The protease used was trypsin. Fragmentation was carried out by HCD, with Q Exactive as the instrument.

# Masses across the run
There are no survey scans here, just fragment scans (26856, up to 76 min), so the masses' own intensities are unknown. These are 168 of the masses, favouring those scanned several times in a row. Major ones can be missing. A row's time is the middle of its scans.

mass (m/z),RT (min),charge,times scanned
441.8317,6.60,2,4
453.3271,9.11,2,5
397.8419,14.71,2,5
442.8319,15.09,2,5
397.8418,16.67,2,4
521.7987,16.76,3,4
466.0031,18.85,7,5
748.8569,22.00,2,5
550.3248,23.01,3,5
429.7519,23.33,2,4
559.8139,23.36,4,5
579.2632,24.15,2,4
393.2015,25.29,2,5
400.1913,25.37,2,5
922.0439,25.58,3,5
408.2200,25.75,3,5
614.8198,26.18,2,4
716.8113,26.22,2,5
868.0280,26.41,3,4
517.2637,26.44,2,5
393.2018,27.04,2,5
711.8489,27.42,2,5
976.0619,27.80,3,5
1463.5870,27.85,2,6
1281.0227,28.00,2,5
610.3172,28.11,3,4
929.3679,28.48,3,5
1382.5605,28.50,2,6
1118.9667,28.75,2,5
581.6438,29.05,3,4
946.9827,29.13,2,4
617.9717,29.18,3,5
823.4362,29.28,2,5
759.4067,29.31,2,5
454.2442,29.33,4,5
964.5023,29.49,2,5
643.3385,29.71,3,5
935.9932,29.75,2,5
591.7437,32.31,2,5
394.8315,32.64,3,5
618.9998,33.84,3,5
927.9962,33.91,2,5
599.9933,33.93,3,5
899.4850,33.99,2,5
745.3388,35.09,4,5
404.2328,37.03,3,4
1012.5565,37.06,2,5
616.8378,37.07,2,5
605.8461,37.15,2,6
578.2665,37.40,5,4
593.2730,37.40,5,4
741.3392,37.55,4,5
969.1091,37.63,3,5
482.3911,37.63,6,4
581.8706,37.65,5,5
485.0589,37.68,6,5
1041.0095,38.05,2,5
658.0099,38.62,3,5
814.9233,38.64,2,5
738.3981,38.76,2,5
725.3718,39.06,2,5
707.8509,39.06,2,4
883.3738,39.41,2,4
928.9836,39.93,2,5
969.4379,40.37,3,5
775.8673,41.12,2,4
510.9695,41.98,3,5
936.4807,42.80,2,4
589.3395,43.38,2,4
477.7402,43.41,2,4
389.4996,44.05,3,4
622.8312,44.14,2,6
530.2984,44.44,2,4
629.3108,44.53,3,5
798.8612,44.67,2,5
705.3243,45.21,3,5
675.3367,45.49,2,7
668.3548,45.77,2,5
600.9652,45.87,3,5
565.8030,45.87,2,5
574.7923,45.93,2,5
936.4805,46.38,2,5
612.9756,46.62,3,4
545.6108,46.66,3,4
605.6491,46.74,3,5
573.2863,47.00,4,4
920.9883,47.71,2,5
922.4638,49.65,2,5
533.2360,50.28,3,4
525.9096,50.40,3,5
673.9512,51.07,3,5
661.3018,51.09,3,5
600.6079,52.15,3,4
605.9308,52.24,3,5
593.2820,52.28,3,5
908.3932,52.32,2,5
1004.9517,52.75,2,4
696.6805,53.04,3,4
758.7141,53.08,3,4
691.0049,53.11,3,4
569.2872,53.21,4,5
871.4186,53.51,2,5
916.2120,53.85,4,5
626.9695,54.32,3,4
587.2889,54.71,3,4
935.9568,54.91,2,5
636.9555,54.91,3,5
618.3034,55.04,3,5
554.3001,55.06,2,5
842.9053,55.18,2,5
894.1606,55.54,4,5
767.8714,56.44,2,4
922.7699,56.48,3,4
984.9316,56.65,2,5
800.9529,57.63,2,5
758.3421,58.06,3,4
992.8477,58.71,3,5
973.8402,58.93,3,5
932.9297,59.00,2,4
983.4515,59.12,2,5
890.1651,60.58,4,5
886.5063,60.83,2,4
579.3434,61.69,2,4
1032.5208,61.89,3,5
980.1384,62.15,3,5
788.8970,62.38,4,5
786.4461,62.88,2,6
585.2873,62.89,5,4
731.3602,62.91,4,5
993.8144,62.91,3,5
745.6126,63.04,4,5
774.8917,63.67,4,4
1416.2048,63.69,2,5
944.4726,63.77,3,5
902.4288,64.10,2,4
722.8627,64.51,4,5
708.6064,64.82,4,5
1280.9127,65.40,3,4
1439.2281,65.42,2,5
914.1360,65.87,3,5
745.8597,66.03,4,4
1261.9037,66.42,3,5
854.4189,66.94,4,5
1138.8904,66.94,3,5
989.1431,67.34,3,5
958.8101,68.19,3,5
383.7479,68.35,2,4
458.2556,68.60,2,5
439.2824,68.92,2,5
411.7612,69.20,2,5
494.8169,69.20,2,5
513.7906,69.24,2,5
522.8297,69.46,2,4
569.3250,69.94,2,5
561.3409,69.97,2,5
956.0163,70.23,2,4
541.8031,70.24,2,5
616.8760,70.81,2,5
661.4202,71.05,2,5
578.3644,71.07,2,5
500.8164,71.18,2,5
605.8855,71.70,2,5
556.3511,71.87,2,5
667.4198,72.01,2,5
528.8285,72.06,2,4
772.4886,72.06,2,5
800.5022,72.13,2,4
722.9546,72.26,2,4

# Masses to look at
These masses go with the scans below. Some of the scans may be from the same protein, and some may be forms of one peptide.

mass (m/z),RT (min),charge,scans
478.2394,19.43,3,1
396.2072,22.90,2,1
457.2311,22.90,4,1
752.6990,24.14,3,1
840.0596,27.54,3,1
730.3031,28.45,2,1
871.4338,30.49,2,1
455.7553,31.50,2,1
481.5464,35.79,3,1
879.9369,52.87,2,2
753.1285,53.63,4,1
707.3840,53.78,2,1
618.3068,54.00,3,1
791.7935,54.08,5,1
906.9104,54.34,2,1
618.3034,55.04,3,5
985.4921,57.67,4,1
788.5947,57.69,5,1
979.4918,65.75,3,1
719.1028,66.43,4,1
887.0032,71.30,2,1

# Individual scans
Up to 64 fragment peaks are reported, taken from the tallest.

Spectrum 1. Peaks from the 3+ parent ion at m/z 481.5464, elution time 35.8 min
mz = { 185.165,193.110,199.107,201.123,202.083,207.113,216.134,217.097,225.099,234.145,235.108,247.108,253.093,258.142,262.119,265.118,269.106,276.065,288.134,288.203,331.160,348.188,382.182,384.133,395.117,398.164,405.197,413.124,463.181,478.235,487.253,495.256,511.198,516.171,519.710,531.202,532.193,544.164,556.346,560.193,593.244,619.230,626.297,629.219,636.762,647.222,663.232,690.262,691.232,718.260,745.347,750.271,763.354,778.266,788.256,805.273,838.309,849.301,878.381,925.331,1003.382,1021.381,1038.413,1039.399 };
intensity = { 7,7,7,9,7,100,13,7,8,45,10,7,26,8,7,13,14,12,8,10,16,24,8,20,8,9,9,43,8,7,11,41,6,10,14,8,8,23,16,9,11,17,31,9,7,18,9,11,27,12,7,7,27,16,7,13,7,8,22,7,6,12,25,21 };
Peak annotations: 234.145 y2; 348.188 y3; 495.256 y4; 626.297 y5; 763.354 y6; 382.182 y6 2+; 878.381 y7; 1038.413 y8; 519.710 y8 2+; 593.244 y9 2+; 636.762 y10 2+; 258.142 b3; 216.134 y2-H2O; 331.160 y3-NH3; 745.347 y6-H2O; 1021.381 y8-NH3; 511.198 y8-NH3 2+; 384.133 internal DHM; 413.124 internal C[Carbamidomethyl]DH; 531.202 internal DHMF; 544.164 internal C[Carbamidomethyl]DHM; 560.193 internal FC[Carbamidomethyl]DH
Rank 1: VASFC[Carbamidomethyl]DHMFNSK - 99%

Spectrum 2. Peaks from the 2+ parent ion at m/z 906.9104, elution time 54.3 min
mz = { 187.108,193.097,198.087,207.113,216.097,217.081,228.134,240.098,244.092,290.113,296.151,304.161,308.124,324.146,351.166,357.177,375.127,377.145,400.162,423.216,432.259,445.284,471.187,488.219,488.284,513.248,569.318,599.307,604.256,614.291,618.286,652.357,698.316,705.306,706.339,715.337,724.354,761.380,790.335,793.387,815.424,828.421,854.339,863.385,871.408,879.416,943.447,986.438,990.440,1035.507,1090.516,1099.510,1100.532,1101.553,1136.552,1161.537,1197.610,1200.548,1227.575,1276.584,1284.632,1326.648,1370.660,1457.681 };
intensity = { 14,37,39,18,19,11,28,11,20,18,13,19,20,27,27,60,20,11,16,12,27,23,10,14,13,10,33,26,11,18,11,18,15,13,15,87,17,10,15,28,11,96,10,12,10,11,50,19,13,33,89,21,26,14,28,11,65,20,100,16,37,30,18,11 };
Peak annotations: 432.259 y3; 569.318 y4; 879.416 y6; 1099.510 y8; 1200.548 y9; 216.097 b3; 652.357 y5-CH4SO; 1035.507 y8-CH4SO; 1136.552 y9-CH4SO; 198.087 b3-H2O
Rank 1: ASGYSFTGYYM[Oxidation]HWVK - 90%
Likely interfering peptide: INEMVHFDLPGQEER (2+), giving 228.134 b2; 304.161 y2; 357.177 b3; 488.219 b4; 618.286 y5; 715.337 y6; 828.421 y7; 871.408 b7; 943.447 y8; 986.438 b8; 1090.516 y9; 1227.575 y10; 1326.648 y11; 1457.681 y12

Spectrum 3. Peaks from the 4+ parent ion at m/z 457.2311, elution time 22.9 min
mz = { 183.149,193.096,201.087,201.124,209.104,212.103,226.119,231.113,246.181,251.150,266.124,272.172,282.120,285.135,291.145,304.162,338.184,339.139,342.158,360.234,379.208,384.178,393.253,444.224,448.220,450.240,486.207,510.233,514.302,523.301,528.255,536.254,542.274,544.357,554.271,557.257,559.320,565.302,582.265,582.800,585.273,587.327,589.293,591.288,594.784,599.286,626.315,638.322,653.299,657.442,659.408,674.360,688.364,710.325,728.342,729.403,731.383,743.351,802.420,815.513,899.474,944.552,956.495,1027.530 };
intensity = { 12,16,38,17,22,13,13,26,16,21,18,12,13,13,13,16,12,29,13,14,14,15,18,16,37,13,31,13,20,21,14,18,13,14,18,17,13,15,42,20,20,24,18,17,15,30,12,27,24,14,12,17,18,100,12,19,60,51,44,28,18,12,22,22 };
Peak annotations: 246.181 y2; 393.253 y3; 587.327 y5; 674.360 y6; 731.383 y7; 802.420 y8; 899.474 y9; 450.240 y9 2+; 956.495 y10; 1027.530 y11; 582.800 y12 2+; 201.087 b2; 226.119 internal AGP; 266.124 internal HAG; 282.120 internal SGH; 339.139 internal GSGH; 342.158 internal GHF; 379.208 internal IHAG
Rank 1: AEQGYIHAGPAGSGHFVK - 99%

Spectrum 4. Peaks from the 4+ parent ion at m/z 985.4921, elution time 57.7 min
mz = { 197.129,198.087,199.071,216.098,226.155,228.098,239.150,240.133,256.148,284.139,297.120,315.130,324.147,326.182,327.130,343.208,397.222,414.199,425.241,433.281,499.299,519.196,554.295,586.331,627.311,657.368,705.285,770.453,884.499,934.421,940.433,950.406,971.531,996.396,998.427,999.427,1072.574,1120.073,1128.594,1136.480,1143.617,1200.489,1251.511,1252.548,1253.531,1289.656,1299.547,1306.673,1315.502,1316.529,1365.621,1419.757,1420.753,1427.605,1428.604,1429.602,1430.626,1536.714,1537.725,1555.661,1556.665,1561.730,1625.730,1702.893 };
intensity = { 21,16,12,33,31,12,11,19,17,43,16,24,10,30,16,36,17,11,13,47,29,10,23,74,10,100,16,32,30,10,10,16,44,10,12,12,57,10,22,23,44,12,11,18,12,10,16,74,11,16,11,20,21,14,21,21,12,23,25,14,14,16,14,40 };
Peak annotations: 343.208 y3; 499.299 y5; 586.331 y6; 657.368 y7; 770.453 y8; 884.499 y9; 971.531 y10; 1072.574 y11; 1143.617 y12; 1306.673 y13; 1419.757 y14; 1702.893 y16; 1128.594 y22 2+; 950.406 b9; 1136.480 b10; 1299.547 b11; 1427.605 b12; 1555.661 b13; 326.182 y3-NH3; 1289.656 y13-NH3; 1120.073 y22-NH3 2+; 228.098 b3-H2O; 315.130 b4-H2O; 414.199 b5-H2O; 197.129 internal VP; 198.087 internal ASG-H2O; 216.098 internal ASG; 226.155 internal KP; 284.139 internal PW; 324.147 internal HW; 397.222 internal PWI; 554.295 internal PGSSPK; 1420.753 y14 isotope; 1428.604 b12 isotope; 1429.602 b12 2nd isotope; 1556.665 b13 isotope
Rank 1: ASSSVSYMHWYQQKPGSSPKPWIYATSNLASGVPAR - 99%

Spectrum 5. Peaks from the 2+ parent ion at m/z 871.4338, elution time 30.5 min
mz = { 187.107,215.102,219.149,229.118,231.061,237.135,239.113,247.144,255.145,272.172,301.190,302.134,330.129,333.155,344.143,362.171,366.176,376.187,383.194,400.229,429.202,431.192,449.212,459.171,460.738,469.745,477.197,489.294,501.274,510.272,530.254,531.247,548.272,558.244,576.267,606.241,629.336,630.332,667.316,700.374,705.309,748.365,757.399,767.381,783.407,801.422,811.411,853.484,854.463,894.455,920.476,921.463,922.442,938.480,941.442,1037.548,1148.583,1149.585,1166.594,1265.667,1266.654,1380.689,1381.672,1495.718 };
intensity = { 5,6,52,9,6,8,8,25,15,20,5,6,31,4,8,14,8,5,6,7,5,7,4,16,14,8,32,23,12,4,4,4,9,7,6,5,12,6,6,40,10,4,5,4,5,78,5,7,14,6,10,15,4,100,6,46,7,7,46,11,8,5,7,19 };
Peak annotations: 272.172 y2; 400.229 y3; 501.274 y4; 629.336 y5; 700.374 y6; 801.422 y7; 938.480 y8; 469.745 y8 2+; 1037.548 y9; 1166.594 y10; 1265.667 y11; 1380.689 y12; 1495.718 y13; 748.365 y13 2+; 247.144 b2; 362.171 b3; 477.197 b4; 576.267 b5; 705.309 b6; 941.442 b8; 255.145 y2-NH3; 783.407 y7-H2O; 920.476 y8-H2O; 921.463 y8-NH3; 460.738 y8-H2O 2+; 510.272 y9-H2O 2+; 1148.583 y10-H2O; 219.149 a2; 548.272 a5; 187.107 internal VD-CO; 215.102 internal VD; 229.118 internal VE; 231.061 internal DD; 237.135 internal VH; 239.113 internal HT; 330.129 internal VDD; 344.143 internal DVE; 366.176 internal EVH; 459.171 internal DDVE; 1149.585 y10-H2O isotope
Rank 1: FVDDVEVHTAQTQPR - 99%

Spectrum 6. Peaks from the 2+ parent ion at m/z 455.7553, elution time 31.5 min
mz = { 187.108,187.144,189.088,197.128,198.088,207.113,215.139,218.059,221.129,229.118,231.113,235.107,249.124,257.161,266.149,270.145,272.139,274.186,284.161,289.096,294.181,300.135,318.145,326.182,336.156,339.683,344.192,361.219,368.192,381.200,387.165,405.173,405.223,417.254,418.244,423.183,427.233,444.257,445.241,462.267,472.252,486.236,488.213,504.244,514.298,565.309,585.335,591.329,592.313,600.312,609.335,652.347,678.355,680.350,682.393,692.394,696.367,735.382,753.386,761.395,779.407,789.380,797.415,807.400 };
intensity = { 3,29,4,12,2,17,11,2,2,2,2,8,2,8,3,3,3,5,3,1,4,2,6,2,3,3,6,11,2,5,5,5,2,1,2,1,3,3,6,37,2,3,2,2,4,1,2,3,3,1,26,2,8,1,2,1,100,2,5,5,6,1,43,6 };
Peak annotations: 274.186 y2; 361.219 y3; 462.267 y4; 609.335 y5; 696.367 y6; 797.415 y7; 215.139 b2; 257.161 y2-NH3; 344.192 y3-NH3; 444.257 y4-H2O; 445.241 y4-NH3; 591.329 y5-H2O; 592.313 y5-NH3; 678.355 y6-H2O; 339.683 y6-H2O 2+; 779.407 y7-H2O; 197.128 b2-H2O; 284.161 b3-H2O; 187.144 a2; 187.108 internal SV; 189.088 internal TS; 207.113 internal SF-CO; 221.129 internal FT-CO; 231.113 internal FT-H2O; 235.107 internal SF; 249.124 internal FT; 318.145 internal TSF-H2O; 336.156 internal TSF
Rank 1: LTSFTSVR - 99%
Source protein: Inactive rhomboid protein 2 (RHBDF2, Q6PJF5)

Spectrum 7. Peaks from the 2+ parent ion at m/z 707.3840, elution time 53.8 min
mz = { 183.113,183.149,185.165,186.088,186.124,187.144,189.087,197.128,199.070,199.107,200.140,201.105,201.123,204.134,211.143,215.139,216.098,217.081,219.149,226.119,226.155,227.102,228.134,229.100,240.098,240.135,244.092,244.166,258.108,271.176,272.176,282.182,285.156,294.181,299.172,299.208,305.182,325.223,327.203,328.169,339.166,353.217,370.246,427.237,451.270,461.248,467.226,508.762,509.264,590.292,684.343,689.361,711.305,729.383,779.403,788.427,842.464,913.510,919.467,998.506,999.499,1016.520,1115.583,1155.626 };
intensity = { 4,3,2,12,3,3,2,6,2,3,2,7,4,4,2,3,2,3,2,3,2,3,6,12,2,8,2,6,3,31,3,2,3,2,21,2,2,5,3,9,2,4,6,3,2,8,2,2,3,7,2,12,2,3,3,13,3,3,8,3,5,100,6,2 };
Peak annotations: 461.248 y4; 590.292 y5; 689.361 y6; 788.427 y7; 919.467 y8; 1016.520 y9; 508.762 y9 2+; 1115.583 y10; 186.088 b3; 299.172 b4; 998.506 y9-H2O; 999.499 y9-NH3; 271.176 a4; 197.128 internal VP; 201.105 internal PM-CO; 216.098 internal QS; 228.134 internal GGL; 229.100 internal PM; 240.098 internal EQ-H2O; 258.108 internal EQ; 327.203 internal GGLV; 328.169 internal VPM; 427.237 internal VPMV; 684.343 internal PMVVEQ
Rank 1: AGGLVPMVVEQSAR - 99%

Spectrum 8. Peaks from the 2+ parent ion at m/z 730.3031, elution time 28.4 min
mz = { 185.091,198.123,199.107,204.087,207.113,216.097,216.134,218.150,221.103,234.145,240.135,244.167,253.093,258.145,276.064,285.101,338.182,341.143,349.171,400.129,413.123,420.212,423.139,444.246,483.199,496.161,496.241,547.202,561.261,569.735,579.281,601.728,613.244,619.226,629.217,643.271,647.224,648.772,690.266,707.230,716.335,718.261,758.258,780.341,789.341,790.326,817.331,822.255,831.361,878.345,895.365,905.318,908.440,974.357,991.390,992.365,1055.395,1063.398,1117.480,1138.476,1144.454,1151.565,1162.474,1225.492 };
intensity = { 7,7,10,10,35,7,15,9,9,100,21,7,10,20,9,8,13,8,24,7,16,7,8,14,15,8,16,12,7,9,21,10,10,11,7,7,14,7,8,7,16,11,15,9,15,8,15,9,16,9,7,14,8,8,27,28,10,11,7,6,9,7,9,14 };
Compared with scan 1, this peptide measures about 16.97 Da heavier. Shared peaks include scan 1's b3 and y2. Shifted by that mass, divided by the ion's charge: that scan's y5 to 643.271, y6 to 780.341, y7 to 895.365, y8 to 1055.395, y9 2+ to 601.728.
Peak annotations: 234.145 y2; 349.171 y3; 496.241 y4; 643.271 y5; 780.341 y6; 895.365 y7; 1055.395 y8; 601.728 y9 2+; 258.145 b3; 817.331 b7; 216.134 y2-H2O; 579.281 y5-CH4SO; 716.335 y6-CH4SO; 831.361 y7-CH4SO; 878.345 y7-NH3; 991.390 y8-CH4SO; 569.735 y9-CH4SO 2+; 1225.492 y10-CH4SO; 240.135 b3-H2O; 789.341 a7; 400.129 internal DHM[Oxidation]; 413.123 internal C[Carbamidomethyl]DH
Rank 1: VASFC[Carbamidomethyl]DHM[Oxidation]FN[Deamidated]SK - 99%

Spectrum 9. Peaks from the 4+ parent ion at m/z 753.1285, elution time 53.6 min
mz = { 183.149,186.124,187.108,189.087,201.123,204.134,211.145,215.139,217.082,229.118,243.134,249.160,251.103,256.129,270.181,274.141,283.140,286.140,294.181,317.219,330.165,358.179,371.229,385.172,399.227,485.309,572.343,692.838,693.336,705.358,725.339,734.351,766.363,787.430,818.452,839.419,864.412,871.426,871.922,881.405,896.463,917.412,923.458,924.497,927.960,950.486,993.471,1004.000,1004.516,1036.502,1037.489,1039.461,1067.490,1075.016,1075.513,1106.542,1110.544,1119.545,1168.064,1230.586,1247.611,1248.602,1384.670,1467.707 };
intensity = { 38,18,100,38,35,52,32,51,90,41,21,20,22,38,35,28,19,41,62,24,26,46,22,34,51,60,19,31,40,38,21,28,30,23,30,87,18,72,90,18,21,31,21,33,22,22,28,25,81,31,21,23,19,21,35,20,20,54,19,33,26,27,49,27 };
Peak annotations: 204.134 y2; 317.219 y3; 485.309 y5; 572.343 y6; 787.430 y8; 924.497 y9; 923.458 y17 2+; 1075.016 y20 2+; 1168.064 y22 2+; 270.181 b3; 399.227 b4; 186.124 y2-H2O; 187.108 y2-NH3; 371.229 y4-NH3; 1247.611 b12-H2O; 1384.670 b13-H2O; 692.838 b13-H2O 2+; 256.129 internal SPA; 274.141 internal SVS; 286.140 internal GVE; 693.336 b13-H2O 2+ isotope; 1075.513 y20 2+ isotope
Rank 1: LGVEIYSVSTDTHFAHAAWHNTSPAIGK - 90%

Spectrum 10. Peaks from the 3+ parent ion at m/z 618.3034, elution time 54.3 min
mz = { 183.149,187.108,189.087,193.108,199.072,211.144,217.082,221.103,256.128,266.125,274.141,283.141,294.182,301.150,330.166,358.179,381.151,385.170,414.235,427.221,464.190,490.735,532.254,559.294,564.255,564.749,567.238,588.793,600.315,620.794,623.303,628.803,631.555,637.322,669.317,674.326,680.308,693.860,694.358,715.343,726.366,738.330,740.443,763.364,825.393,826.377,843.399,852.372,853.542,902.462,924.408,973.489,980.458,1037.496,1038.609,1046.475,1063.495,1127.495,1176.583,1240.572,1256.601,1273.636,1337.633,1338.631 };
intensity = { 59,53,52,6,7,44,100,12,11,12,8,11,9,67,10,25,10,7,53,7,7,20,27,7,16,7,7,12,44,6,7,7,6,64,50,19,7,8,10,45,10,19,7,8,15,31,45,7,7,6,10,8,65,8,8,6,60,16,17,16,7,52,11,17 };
Peak annotations: 301.150 y3; 414.235 y4; 600.315 y5; 715.343 y6; 358.179 y6 2+; 843.399 y7; 980.458 y8; 490.735 y8 2+; 1127.495 y9; 564.255 y9 2+; 1240.572 y10; 620.794 y10 2+; 1337.633 y11; 669.317 y11 2+; 187.108 b2; 274.141 b3; 825.393 b14 2+; 283.141 y3-H2O; 826.377 y7-NH3; 1063.495 y9-CH4SO; 532.254 y9-CH4SO 2+; 1176.583 y10-CH4SO; 588.793 y10-CH4SO 2+; 1273.636 y11-CH4SO; 637.322 y11-CH4SO 2+; 256.128 b3-H2O; 385.170 b4-H2O; 183.149 internal LP-CO; 189.087 internal SE-CO; 199.072 internal SE-H2O; 211.144 internal LP; 217.082 internal SE; 266.125 internal HQ; 330.166 internal SEL; 381.151 internal HQD; 427.221 internal SELP; 738.330 internal PIM[Oxidation]HQD; 1338.631 y11 isotope
Rank 1: SVSELPIM[Oxidation]HQDWLN[Ammonia-loss]GK - 70%

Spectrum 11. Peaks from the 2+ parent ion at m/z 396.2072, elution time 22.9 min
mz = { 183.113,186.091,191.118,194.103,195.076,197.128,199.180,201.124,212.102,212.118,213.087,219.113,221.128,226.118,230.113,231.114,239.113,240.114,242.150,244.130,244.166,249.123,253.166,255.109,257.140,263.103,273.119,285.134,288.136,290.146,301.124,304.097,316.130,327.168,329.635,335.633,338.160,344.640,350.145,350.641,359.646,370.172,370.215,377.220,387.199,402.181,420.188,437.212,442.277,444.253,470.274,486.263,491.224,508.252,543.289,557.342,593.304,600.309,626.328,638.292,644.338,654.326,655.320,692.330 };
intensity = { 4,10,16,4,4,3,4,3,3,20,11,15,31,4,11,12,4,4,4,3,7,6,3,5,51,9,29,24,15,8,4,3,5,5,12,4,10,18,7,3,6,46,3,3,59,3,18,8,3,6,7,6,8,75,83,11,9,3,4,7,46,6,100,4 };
Peak annotations: 290.146 y2; 387.199 y3; 486.263 y4; 543.289 y5; 644.338 y6; 249.123 b2; 273.119 y2-NH3; 370.172 y3-NH3; 626.328 y6-H2O; 231.114 b2-H2O; 288.136 b3-H2O; 221.128 a2
Rank 1: FTGVPDR - 99%

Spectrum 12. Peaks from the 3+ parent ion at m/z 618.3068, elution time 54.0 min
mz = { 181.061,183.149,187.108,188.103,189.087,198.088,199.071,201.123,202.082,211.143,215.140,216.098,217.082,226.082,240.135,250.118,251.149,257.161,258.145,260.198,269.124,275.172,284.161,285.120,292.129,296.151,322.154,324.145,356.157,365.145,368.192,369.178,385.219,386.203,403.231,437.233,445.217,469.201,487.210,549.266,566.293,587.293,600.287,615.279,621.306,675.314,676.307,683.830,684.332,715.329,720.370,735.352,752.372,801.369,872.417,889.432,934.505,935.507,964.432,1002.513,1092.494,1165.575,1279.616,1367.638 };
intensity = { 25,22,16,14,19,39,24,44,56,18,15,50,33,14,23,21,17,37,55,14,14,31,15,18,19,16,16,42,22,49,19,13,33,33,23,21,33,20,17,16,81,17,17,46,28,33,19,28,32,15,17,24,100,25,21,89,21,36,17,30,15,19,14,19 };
Peak annotations: 275.172 y2; 403.231 y3; 566.293 y4; 752.372 y5; 889.432 y6; 445.217 y6 2+; 1002.513 y7; 1165.575 y8; 1279.616 y9; 683.830 y10 2+; 257.161 y2-H2O; 258.145 y2-NH3; 385.219 y3-H2O; 386.203 y3-NH3; 549.266 y4-NH3; 735.352 y5-NH3; 675.314 y10-NH3 2+; 269.124 b3-H2O; 356.157 b4-H2O; 365.145 internal SNY; 487.210 internal HWY; 684.332 y10 2+ isotope
Rank 1: ASQSISNYLHWYQQK - 99%

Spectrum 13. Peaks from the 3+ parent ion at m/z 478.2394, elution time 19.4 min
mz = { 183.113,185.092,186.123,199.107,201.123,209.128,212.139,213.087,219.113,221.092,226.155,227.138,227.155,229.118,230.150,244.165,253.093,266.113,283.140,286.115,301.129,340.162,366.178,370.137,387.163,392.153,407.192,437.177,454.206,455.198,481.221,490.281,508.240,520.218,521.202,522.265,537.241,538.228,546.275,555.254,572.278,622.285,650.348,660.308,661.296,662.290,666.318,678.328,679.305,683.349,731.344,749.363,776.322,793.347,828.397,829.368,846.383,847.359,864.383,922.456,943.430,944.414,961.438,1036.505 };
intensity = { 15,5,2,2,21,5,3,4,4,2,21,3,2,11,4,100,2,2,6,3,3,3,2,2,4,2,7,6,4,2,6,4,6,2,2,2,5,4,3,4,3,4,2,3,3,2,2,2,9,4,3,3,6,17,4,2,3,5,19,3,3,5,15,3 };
Peak annotations: 244.165 y2; 522.265 y4; 650.348 y5; 922.456 y8; 1036.505 y9; 660.308 y12 2+; 229.118 b2; 226.155 y2-H2O; 227.138 y2-NH3; 201.123 a2; 283.140 internal PAN; 286.115 internal NGN; 340.162 internal PANG; 387.163 internal NGNT; 407.192 internal KYD; 454.206 internal PANGN; 508.240 internal TKYD; 555.254 internal PANGNT; 227.155 y2-H2O isotope
Rank 1: IDPANGNTKYDPK - 99%

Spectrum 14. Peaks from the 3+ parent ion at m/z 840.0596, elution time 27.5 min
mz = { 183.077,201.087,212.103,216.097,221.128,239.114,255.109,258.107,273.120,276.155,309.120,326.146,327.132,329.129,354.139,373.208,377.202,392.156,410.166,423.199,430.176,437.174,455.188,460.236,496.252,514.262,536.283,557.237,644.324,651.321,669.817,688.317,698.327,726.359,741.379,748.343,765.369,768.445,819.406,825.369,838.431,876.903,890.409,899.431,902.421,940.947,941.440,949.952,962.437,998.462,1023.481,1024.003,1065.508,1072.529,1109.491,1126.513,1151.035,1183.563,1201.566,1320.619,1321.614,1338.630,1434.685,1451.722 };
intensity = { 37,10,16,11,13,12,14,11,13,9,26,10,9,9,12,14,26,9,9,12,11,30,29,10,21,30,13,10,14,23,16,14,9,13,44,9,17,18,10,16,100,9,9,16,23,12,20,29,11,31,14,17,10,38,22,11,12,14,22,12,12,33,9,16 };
Peak annotations: 276.155 y2; 377.202 y3; 514.262 y4; 651.321 y5; 765.369 y6; 902.421 y7; 1072.529 y9; 1201.566 y10; 1338.630 y11; 669.817 y11 2+; 1451.722 y12; 726.359 y12 2+; 819.406 y14 2+; 899.431 y15 2+; 949.952 y16 2+; 1023.481 y17 2+; 201.087 b2; 258.107 b3; 496.252 y4-H2O; 748.343 y6-NH3; 1183.563 y10-H2O; 1320.619 y11-H2O; 1321.614 y11-NH3; 1434.685 y12-NH3; 940.947 y16-H2O 2+; 941.440 y16-NH3 2+; 1151.035 y20-NH3 2+; 183.077 b2-H2O; 354.139 b4-H2O; 455.188 b5-H2O; 216.097 internal NT; 239.114 internal HT; 255.109 internal GNT-H2O; 273.120 internal GNT
Rank 1: EAGNTFTC[Carbamidomethyl]SVLHEGLHNHHTEK - 99%

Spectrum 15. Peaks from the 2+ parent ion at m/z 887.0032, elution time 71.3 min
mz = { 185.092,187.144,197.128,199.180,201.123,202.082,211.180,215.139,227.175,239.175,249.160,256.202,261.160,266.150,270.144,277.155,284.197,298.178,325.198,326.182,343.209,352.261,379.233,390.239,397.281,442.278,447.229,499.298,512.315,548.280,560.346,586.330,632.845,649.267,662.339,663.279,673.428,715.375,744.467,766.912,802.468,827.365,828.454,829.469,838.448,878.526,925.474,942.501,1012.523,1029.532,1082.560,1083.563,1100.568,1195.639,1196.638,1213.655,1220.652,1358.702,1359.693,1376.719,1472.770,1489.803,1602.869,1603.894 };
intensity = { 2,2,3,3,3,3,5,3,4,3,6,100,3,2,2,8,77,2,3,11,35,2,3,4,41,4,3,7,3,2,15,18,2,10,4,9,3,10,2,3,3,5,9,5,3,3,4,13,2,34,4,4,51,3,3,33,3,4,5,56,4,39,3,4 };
Peak annotations: 343.209 y3; 442.278 y4; 499.298 y5; 586.330 y6; 715.375 y7; 828.454 y8; 942.501 y9; 1029.532 y10; 1100.568 y11; 1213.655 y12; 1376.719 y13; 1489.803 y14; 284.197 b2; 397.281 b3; 560.346 b4; 673.428 b5; 744.467 b6; 325.198 y3-H2O; 326.182 y3-NH3; 925.474 y9-NH3; 1082.560 y11-H2O; 1195.639 y12-H2O; 1196.638 y12-NH3; 1358.702 y13-H2O; 1359.693 y13-NH3; 1472.770 y14-NH3; 256.202 a2; 197.128 internal VP; 199.180 internal LI-CO; 202.082 internal SN; 227.175 internal LI; 249.160 internal IY-CO; 277.155 internal IY; 390.239 internal LIY; 1083.563 y11-H2O isotope
Rank 1: [Carbamidomethyl]-LLIYLASNLESGVPAR - 70%

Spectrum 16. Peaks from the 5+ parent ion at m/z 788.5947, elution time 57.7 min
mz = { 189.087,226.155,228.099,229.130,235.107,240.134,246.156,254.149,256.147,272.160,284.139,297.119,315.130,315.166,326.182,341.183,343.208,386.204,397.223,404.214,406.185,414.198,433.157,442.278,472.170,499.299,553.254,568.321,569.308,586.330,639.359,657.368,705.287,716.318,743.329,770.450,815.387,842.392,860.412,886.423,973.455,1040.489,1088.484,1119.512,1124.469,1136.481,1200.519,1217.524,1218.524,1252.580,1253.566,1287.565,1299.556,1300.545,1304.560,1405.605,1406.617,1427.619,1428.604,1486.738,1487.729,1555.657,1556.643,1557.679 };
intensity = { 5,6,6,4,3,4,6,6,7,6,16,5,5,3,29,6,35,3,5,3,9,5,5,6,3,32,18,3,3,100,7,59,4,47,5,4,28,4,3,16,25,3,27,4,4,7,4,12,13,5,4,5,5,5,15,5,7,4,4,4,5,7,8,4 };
The same neutral mass as scan 4, in a different charge state and at about the same time. Recurring here: scan 4's b11, b12, b13, y3, y5, y6, y7 and y8.
Peak annotations: 246.156 y2; 343.208 y3; 442.278 y4; 499.299 y5; 586.330 y6; 657.368 y7; 770.450 y8; 1136.481 b10; 1299.556 b11; 1427.619 b12; 1555.657 b13; 842.392 b14 2+; 229.130 y2-NH3; 326.182 y3-NH3; 568.321 y6-H2O; 569.308 y6-NH3; 639.359 y7-H2O; 1486.738 y27-NH3 2+; 228.099 b3-H2O; 315.130 b4-H2O; 414.198 b5-H2O; 189.087 internal TS; 226.155 internal KP; 235.107 internal YA; 254.149 internal GVP; 272.160 internal LAS; 284.139 internal PW; 315.166 internal SNL; 341.183 internal SGVP; 386.204 internal SNLA; 397.223 internal PWI
Rank 1: ASSSVSYMHWYQQKPGSSPKPWIYATSNLASGVPAR - 90%

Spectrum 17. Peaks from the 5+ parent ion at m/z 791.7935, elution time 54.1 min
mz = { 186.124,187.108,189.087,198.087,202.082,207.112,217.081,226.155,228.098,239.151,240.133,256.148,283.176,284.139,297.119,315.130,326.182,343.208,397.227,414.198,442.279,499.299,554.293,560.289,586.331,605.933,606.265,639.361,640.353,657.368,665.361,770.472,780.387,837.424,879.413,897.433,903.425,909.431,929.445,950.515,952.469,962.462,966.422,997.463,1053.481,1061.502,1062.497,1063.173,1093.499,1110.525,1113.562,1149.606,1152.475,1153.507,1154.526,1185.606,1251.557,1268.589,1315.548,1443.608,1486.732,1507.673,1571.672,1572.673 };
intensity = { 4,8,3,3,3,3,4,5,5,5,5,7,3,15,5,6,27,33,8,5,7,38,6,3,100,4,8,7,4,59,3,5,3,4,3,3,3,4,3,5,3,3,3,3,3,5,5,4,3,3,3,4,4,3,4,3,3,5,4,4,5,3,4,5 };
Compared with scan 4, the neutral mass is about 15.99 Da heavier. The peaks in common include that scan's y3, y5, y6 and y7. Moved by the same mass: that scan's b10 to 1152.475, b11 to 1315.548, b12 to 1443.608, b13 to 1571.672.
Peak annotations: 343.208 y3; 442.279 y4; 499.299 y5; 586.331 y6; 657.368 y7; 1152.475 b10; 1315.548 b11; 1443.608 b12; 1571.672 b13; 1268.589 b22 2+; 1062.497 b28 3+; 326.182 y3-NH3; 639.361 y7-H2O; 228.098 b3-H2O; 315.130 b4-H2O; 414.198 b5-H2O; 187.108 internal SV; 189.087 internal TS; 202.082 internal SN; 226.155 internal KP; 283.176 internal KPG; 284.139 internal PW; 554.293 internal PGSSPK; 560.289 internal PWIY; 606.265 internal WYQQ; 1572.673 b13 isotope
Rank 1: ASSSVSYM[Oxidation]HWYQQKPGSSPKPWIYATSNLASGVPAR - 90%

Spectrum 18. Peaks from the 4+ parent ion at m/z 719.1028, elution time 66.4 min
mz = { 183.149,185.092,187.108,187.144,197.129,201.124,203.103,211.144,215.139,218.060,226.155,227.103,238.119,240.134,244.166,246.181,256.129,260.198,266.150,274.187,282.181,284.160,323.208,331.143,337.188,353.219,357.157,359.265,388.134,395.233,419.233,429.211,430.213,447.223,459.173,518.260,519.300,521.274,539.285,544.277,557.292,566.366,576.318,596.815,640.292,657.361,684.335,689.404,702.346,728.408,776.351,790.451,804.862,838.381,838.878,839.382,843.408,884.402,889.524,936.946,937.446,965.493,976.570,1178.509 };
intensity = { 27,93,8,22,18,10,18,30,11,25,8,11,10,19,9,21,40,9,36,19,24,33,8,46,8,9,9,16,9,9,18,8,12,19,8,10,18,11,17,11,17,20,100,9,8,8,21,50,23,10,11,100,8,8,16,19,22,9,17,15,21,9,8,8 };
Peak annotations: 246.181 y2; 359.265 y3; 519.300 y4; 576.318 y5; 689.404 y6; 790.451 y7; 889.524 y8; 838.878 y16 2+; 936.946 y18 2+; 203.103 b2; 557.292 b6; 185.092 b2-H2O; 256.129 b3-H2O; 539.285 b6-H2O; 702.346 b7-H2O; 183.149 internal PL-CO; 187.108 internal SV; 187.144 internal TL-CO; 197.129 internal PV; 201.124 internal VT; 211.144 internal PL; 215.139 internal TL; 218.060 internal C[Carbamidomethyl]G; 266.150 internal PSV-H2O; 282.181 internal PLA; 284.160 internal PSV; 331.143 internal LGC[Carbamidomethyl]; 357.157 internal PVC[Carbamidomethyl]; 430.213 internal GC[Carbamidomethyl]LV; 447.223 internal PSVY; 544.277 internal PSVYP; 657.361 internal PSVYPL; 839.382 y16 2+ isotope; 937.446 y18 2+ isotope
Rank 1: TTAPSVYPLAPVC[Carbamidomethyl]GGTT[Phospho]GSSVTLGC[Carbamidomethyl]LVK - 30%; TTAPSVYPLAPVC[Carbamidomethyl]GGT[Phospho]TGSSVTLGC[Carbamidomethyl]LVK - 30%; TTAPSVYPLAPVC[Carbamidomethyl]GGTTGS[Phospho]SVTLGC[Carbamidomethyl]LVK - 15%; TTAPSVYPLAPVC[Carbamidomethyl]GGTTGSS[Phospho]VTLGC[Carbamidomethyl]LVK - 10%
The fragments leave the site open.

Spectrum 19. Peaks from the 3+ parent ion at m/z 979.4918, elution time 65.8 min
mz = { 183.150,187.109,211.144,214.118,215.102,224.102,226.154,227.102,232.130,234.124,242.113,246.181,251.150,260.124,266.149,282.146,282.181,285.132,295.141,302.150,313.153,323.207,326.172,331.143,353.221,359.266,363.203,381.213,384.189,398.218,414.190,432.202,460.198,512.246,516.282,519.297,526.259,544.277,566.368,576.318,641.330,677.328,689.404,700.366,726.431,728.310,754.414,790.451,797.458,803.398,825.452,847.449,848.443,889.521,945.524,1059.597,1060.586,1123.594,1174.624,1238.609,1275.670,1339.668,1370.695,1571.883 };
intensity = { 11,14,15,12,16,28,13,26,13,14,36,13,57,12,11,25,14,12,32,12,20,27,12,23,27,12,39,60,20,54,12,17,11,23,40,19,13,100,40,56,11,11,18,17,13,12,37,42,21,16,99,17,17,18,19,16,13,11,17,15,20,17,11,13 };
Peak annotations: no ion series assigned
Rank 1: unknown

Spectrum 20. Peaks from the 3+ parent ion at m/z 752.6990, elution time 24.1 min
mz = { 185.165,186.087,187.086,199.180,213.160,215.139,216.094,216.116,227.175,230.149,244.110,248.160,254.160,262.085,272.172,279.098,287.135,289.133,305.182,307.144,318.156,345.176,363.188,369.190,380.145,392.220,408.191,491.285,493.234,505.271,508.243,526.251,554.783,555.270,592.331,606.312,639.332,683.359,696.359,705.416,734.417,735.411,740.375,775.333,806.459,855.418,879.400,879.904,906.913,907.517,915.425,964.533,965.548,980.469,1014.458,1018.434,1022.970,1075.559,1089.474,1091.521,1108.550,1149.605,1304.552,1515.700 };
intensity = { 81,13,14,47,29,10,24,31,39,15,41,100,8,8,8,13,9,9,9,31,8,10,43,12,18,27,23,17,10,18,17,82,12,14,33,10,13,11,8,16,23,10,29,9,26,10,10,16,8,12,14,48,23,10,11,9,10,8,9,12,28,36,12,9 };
Peak annotations: 307.144 y2; 408.191 y3; 683.359 y5; 740.375 y6; 1108.550 y9; 554.783 y9 2+; 879.400 y14 2+; 213.160 b2; 289.133 y2-H2O; 1091.521 y9-NH3; 185.165 a2; 287.135 internal TNA; 369.190 internal PRN[Deamidated]; 879.904 y14 2+ isotope
Rank 1: VITNANENYEPRN[Deamidated]GKFTC[Carbamidomethyl]K - 90%; VITNANENYEPR[Deamidated]NGKFTC[Carbamidomethyl]K - 10%
The fragments leave the site open.

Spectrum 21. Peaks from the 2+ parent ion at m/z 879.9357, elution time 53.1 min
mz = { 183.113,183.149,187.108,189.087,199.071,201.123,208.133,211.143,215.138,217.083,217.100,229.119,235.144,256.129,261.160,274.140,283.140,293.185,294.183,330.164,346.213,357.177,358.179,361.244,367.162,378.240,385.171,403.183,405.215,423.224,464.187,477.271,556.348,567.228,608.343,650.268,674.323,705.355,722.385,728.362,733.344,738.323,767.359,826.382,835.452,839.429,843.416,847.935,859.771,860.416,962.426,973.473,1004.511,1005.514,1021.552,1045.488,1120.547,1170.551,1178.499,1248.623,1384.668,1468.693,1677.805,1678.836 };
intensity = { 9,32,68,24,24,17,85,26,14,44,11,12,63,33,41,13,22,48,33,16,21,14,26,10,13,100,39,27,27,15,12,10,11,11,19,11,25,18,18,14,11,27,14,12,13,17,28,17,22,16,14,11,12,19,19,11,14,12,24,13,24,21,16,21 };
Peak annotations: 294.183 y2; 423.224 y3; 608.343 y5; 722.385 y6; 835.452 y7; 1021.552 y8; 211.143 b2; 358.179 b3; 738.323 b6; 733.344 b12 2+; 405.215 y3-H2O; 705.355 y6-NH3; 1004.511 y8-NH3; 1384.668 y11-NH3; 674.323 b6-CH4SO; 183.149 a2; 847.935 precursor-CH4SO 2+; 567.228 internal HQDW
Rank 1: PIM[Oxidation]HQDWLNGKEFK - 99%

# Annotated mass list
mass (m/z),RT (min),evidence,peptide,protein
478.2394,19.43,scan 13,IDPANGNTKYDPK,-
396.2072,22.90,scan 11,FTGVPDR,-
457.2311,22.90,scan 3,AEQGYIHAGPAGSGHFVK,-
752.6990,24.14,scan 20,VITNANENYEPRN[Deamidated]GKFTC[Carbamidomethyl]K (site uncertain),-
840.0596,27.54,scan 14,EAGNTFTC[Carbamidomethyl]SVLHEGLHNHHTEK,-
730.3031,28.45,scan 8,VASFC[Carbamidomethyl]DHM[Oxidation]FN[Deamidated]SK,-
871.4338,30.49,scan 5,FVDDVEVHTAQTQPR,-
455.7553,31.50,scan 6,LTSFTSVR,RHBDF2
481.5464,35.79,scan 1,VASFC[Carbamidomethyl]DHMFNSK,-
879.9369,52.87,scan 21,PIM[Oxidation]HQDWLNGKEFK,-
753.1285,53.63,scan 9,LGVEIYSVSTDTHFAHAAWHNTSPAIGK,-
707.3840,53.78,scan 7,AGGLVPMVVEQSAR,-
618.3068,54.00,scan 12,ASQSISNYLHWYQQK,-
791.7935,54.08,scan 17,ASSSVSYM[Oxidation]HWYQQKPGSSPKPWIYATSNLASGVPAR,-
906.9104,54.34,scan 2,ASGYSFTGYYM[Oxidation]HWVK,-
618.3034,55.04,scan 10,SVSELPIM[Oxidation]HQDWLN[Ammonia-loss]GK (uncertain),-
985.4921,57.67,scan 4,ASSSVSYMHWYQQKPGSSPKPWIYATSNLASGVPAR,-
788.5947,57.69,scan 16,ASSSVSYMHWYQQKPGSSPKPWIYATSNLASGVPAR,-
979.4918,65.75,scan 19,no label,-
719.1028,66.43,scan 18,TTAPSVYPLAPVC[Carbamidomethyl]GGTT[Phospho]GSSVTLGC[Carbamidomethyl]LVK (site uncertain),-
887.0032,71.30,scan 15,[Carbamidomethyl]-LLIYLASNLESGVPAR (uncertain),-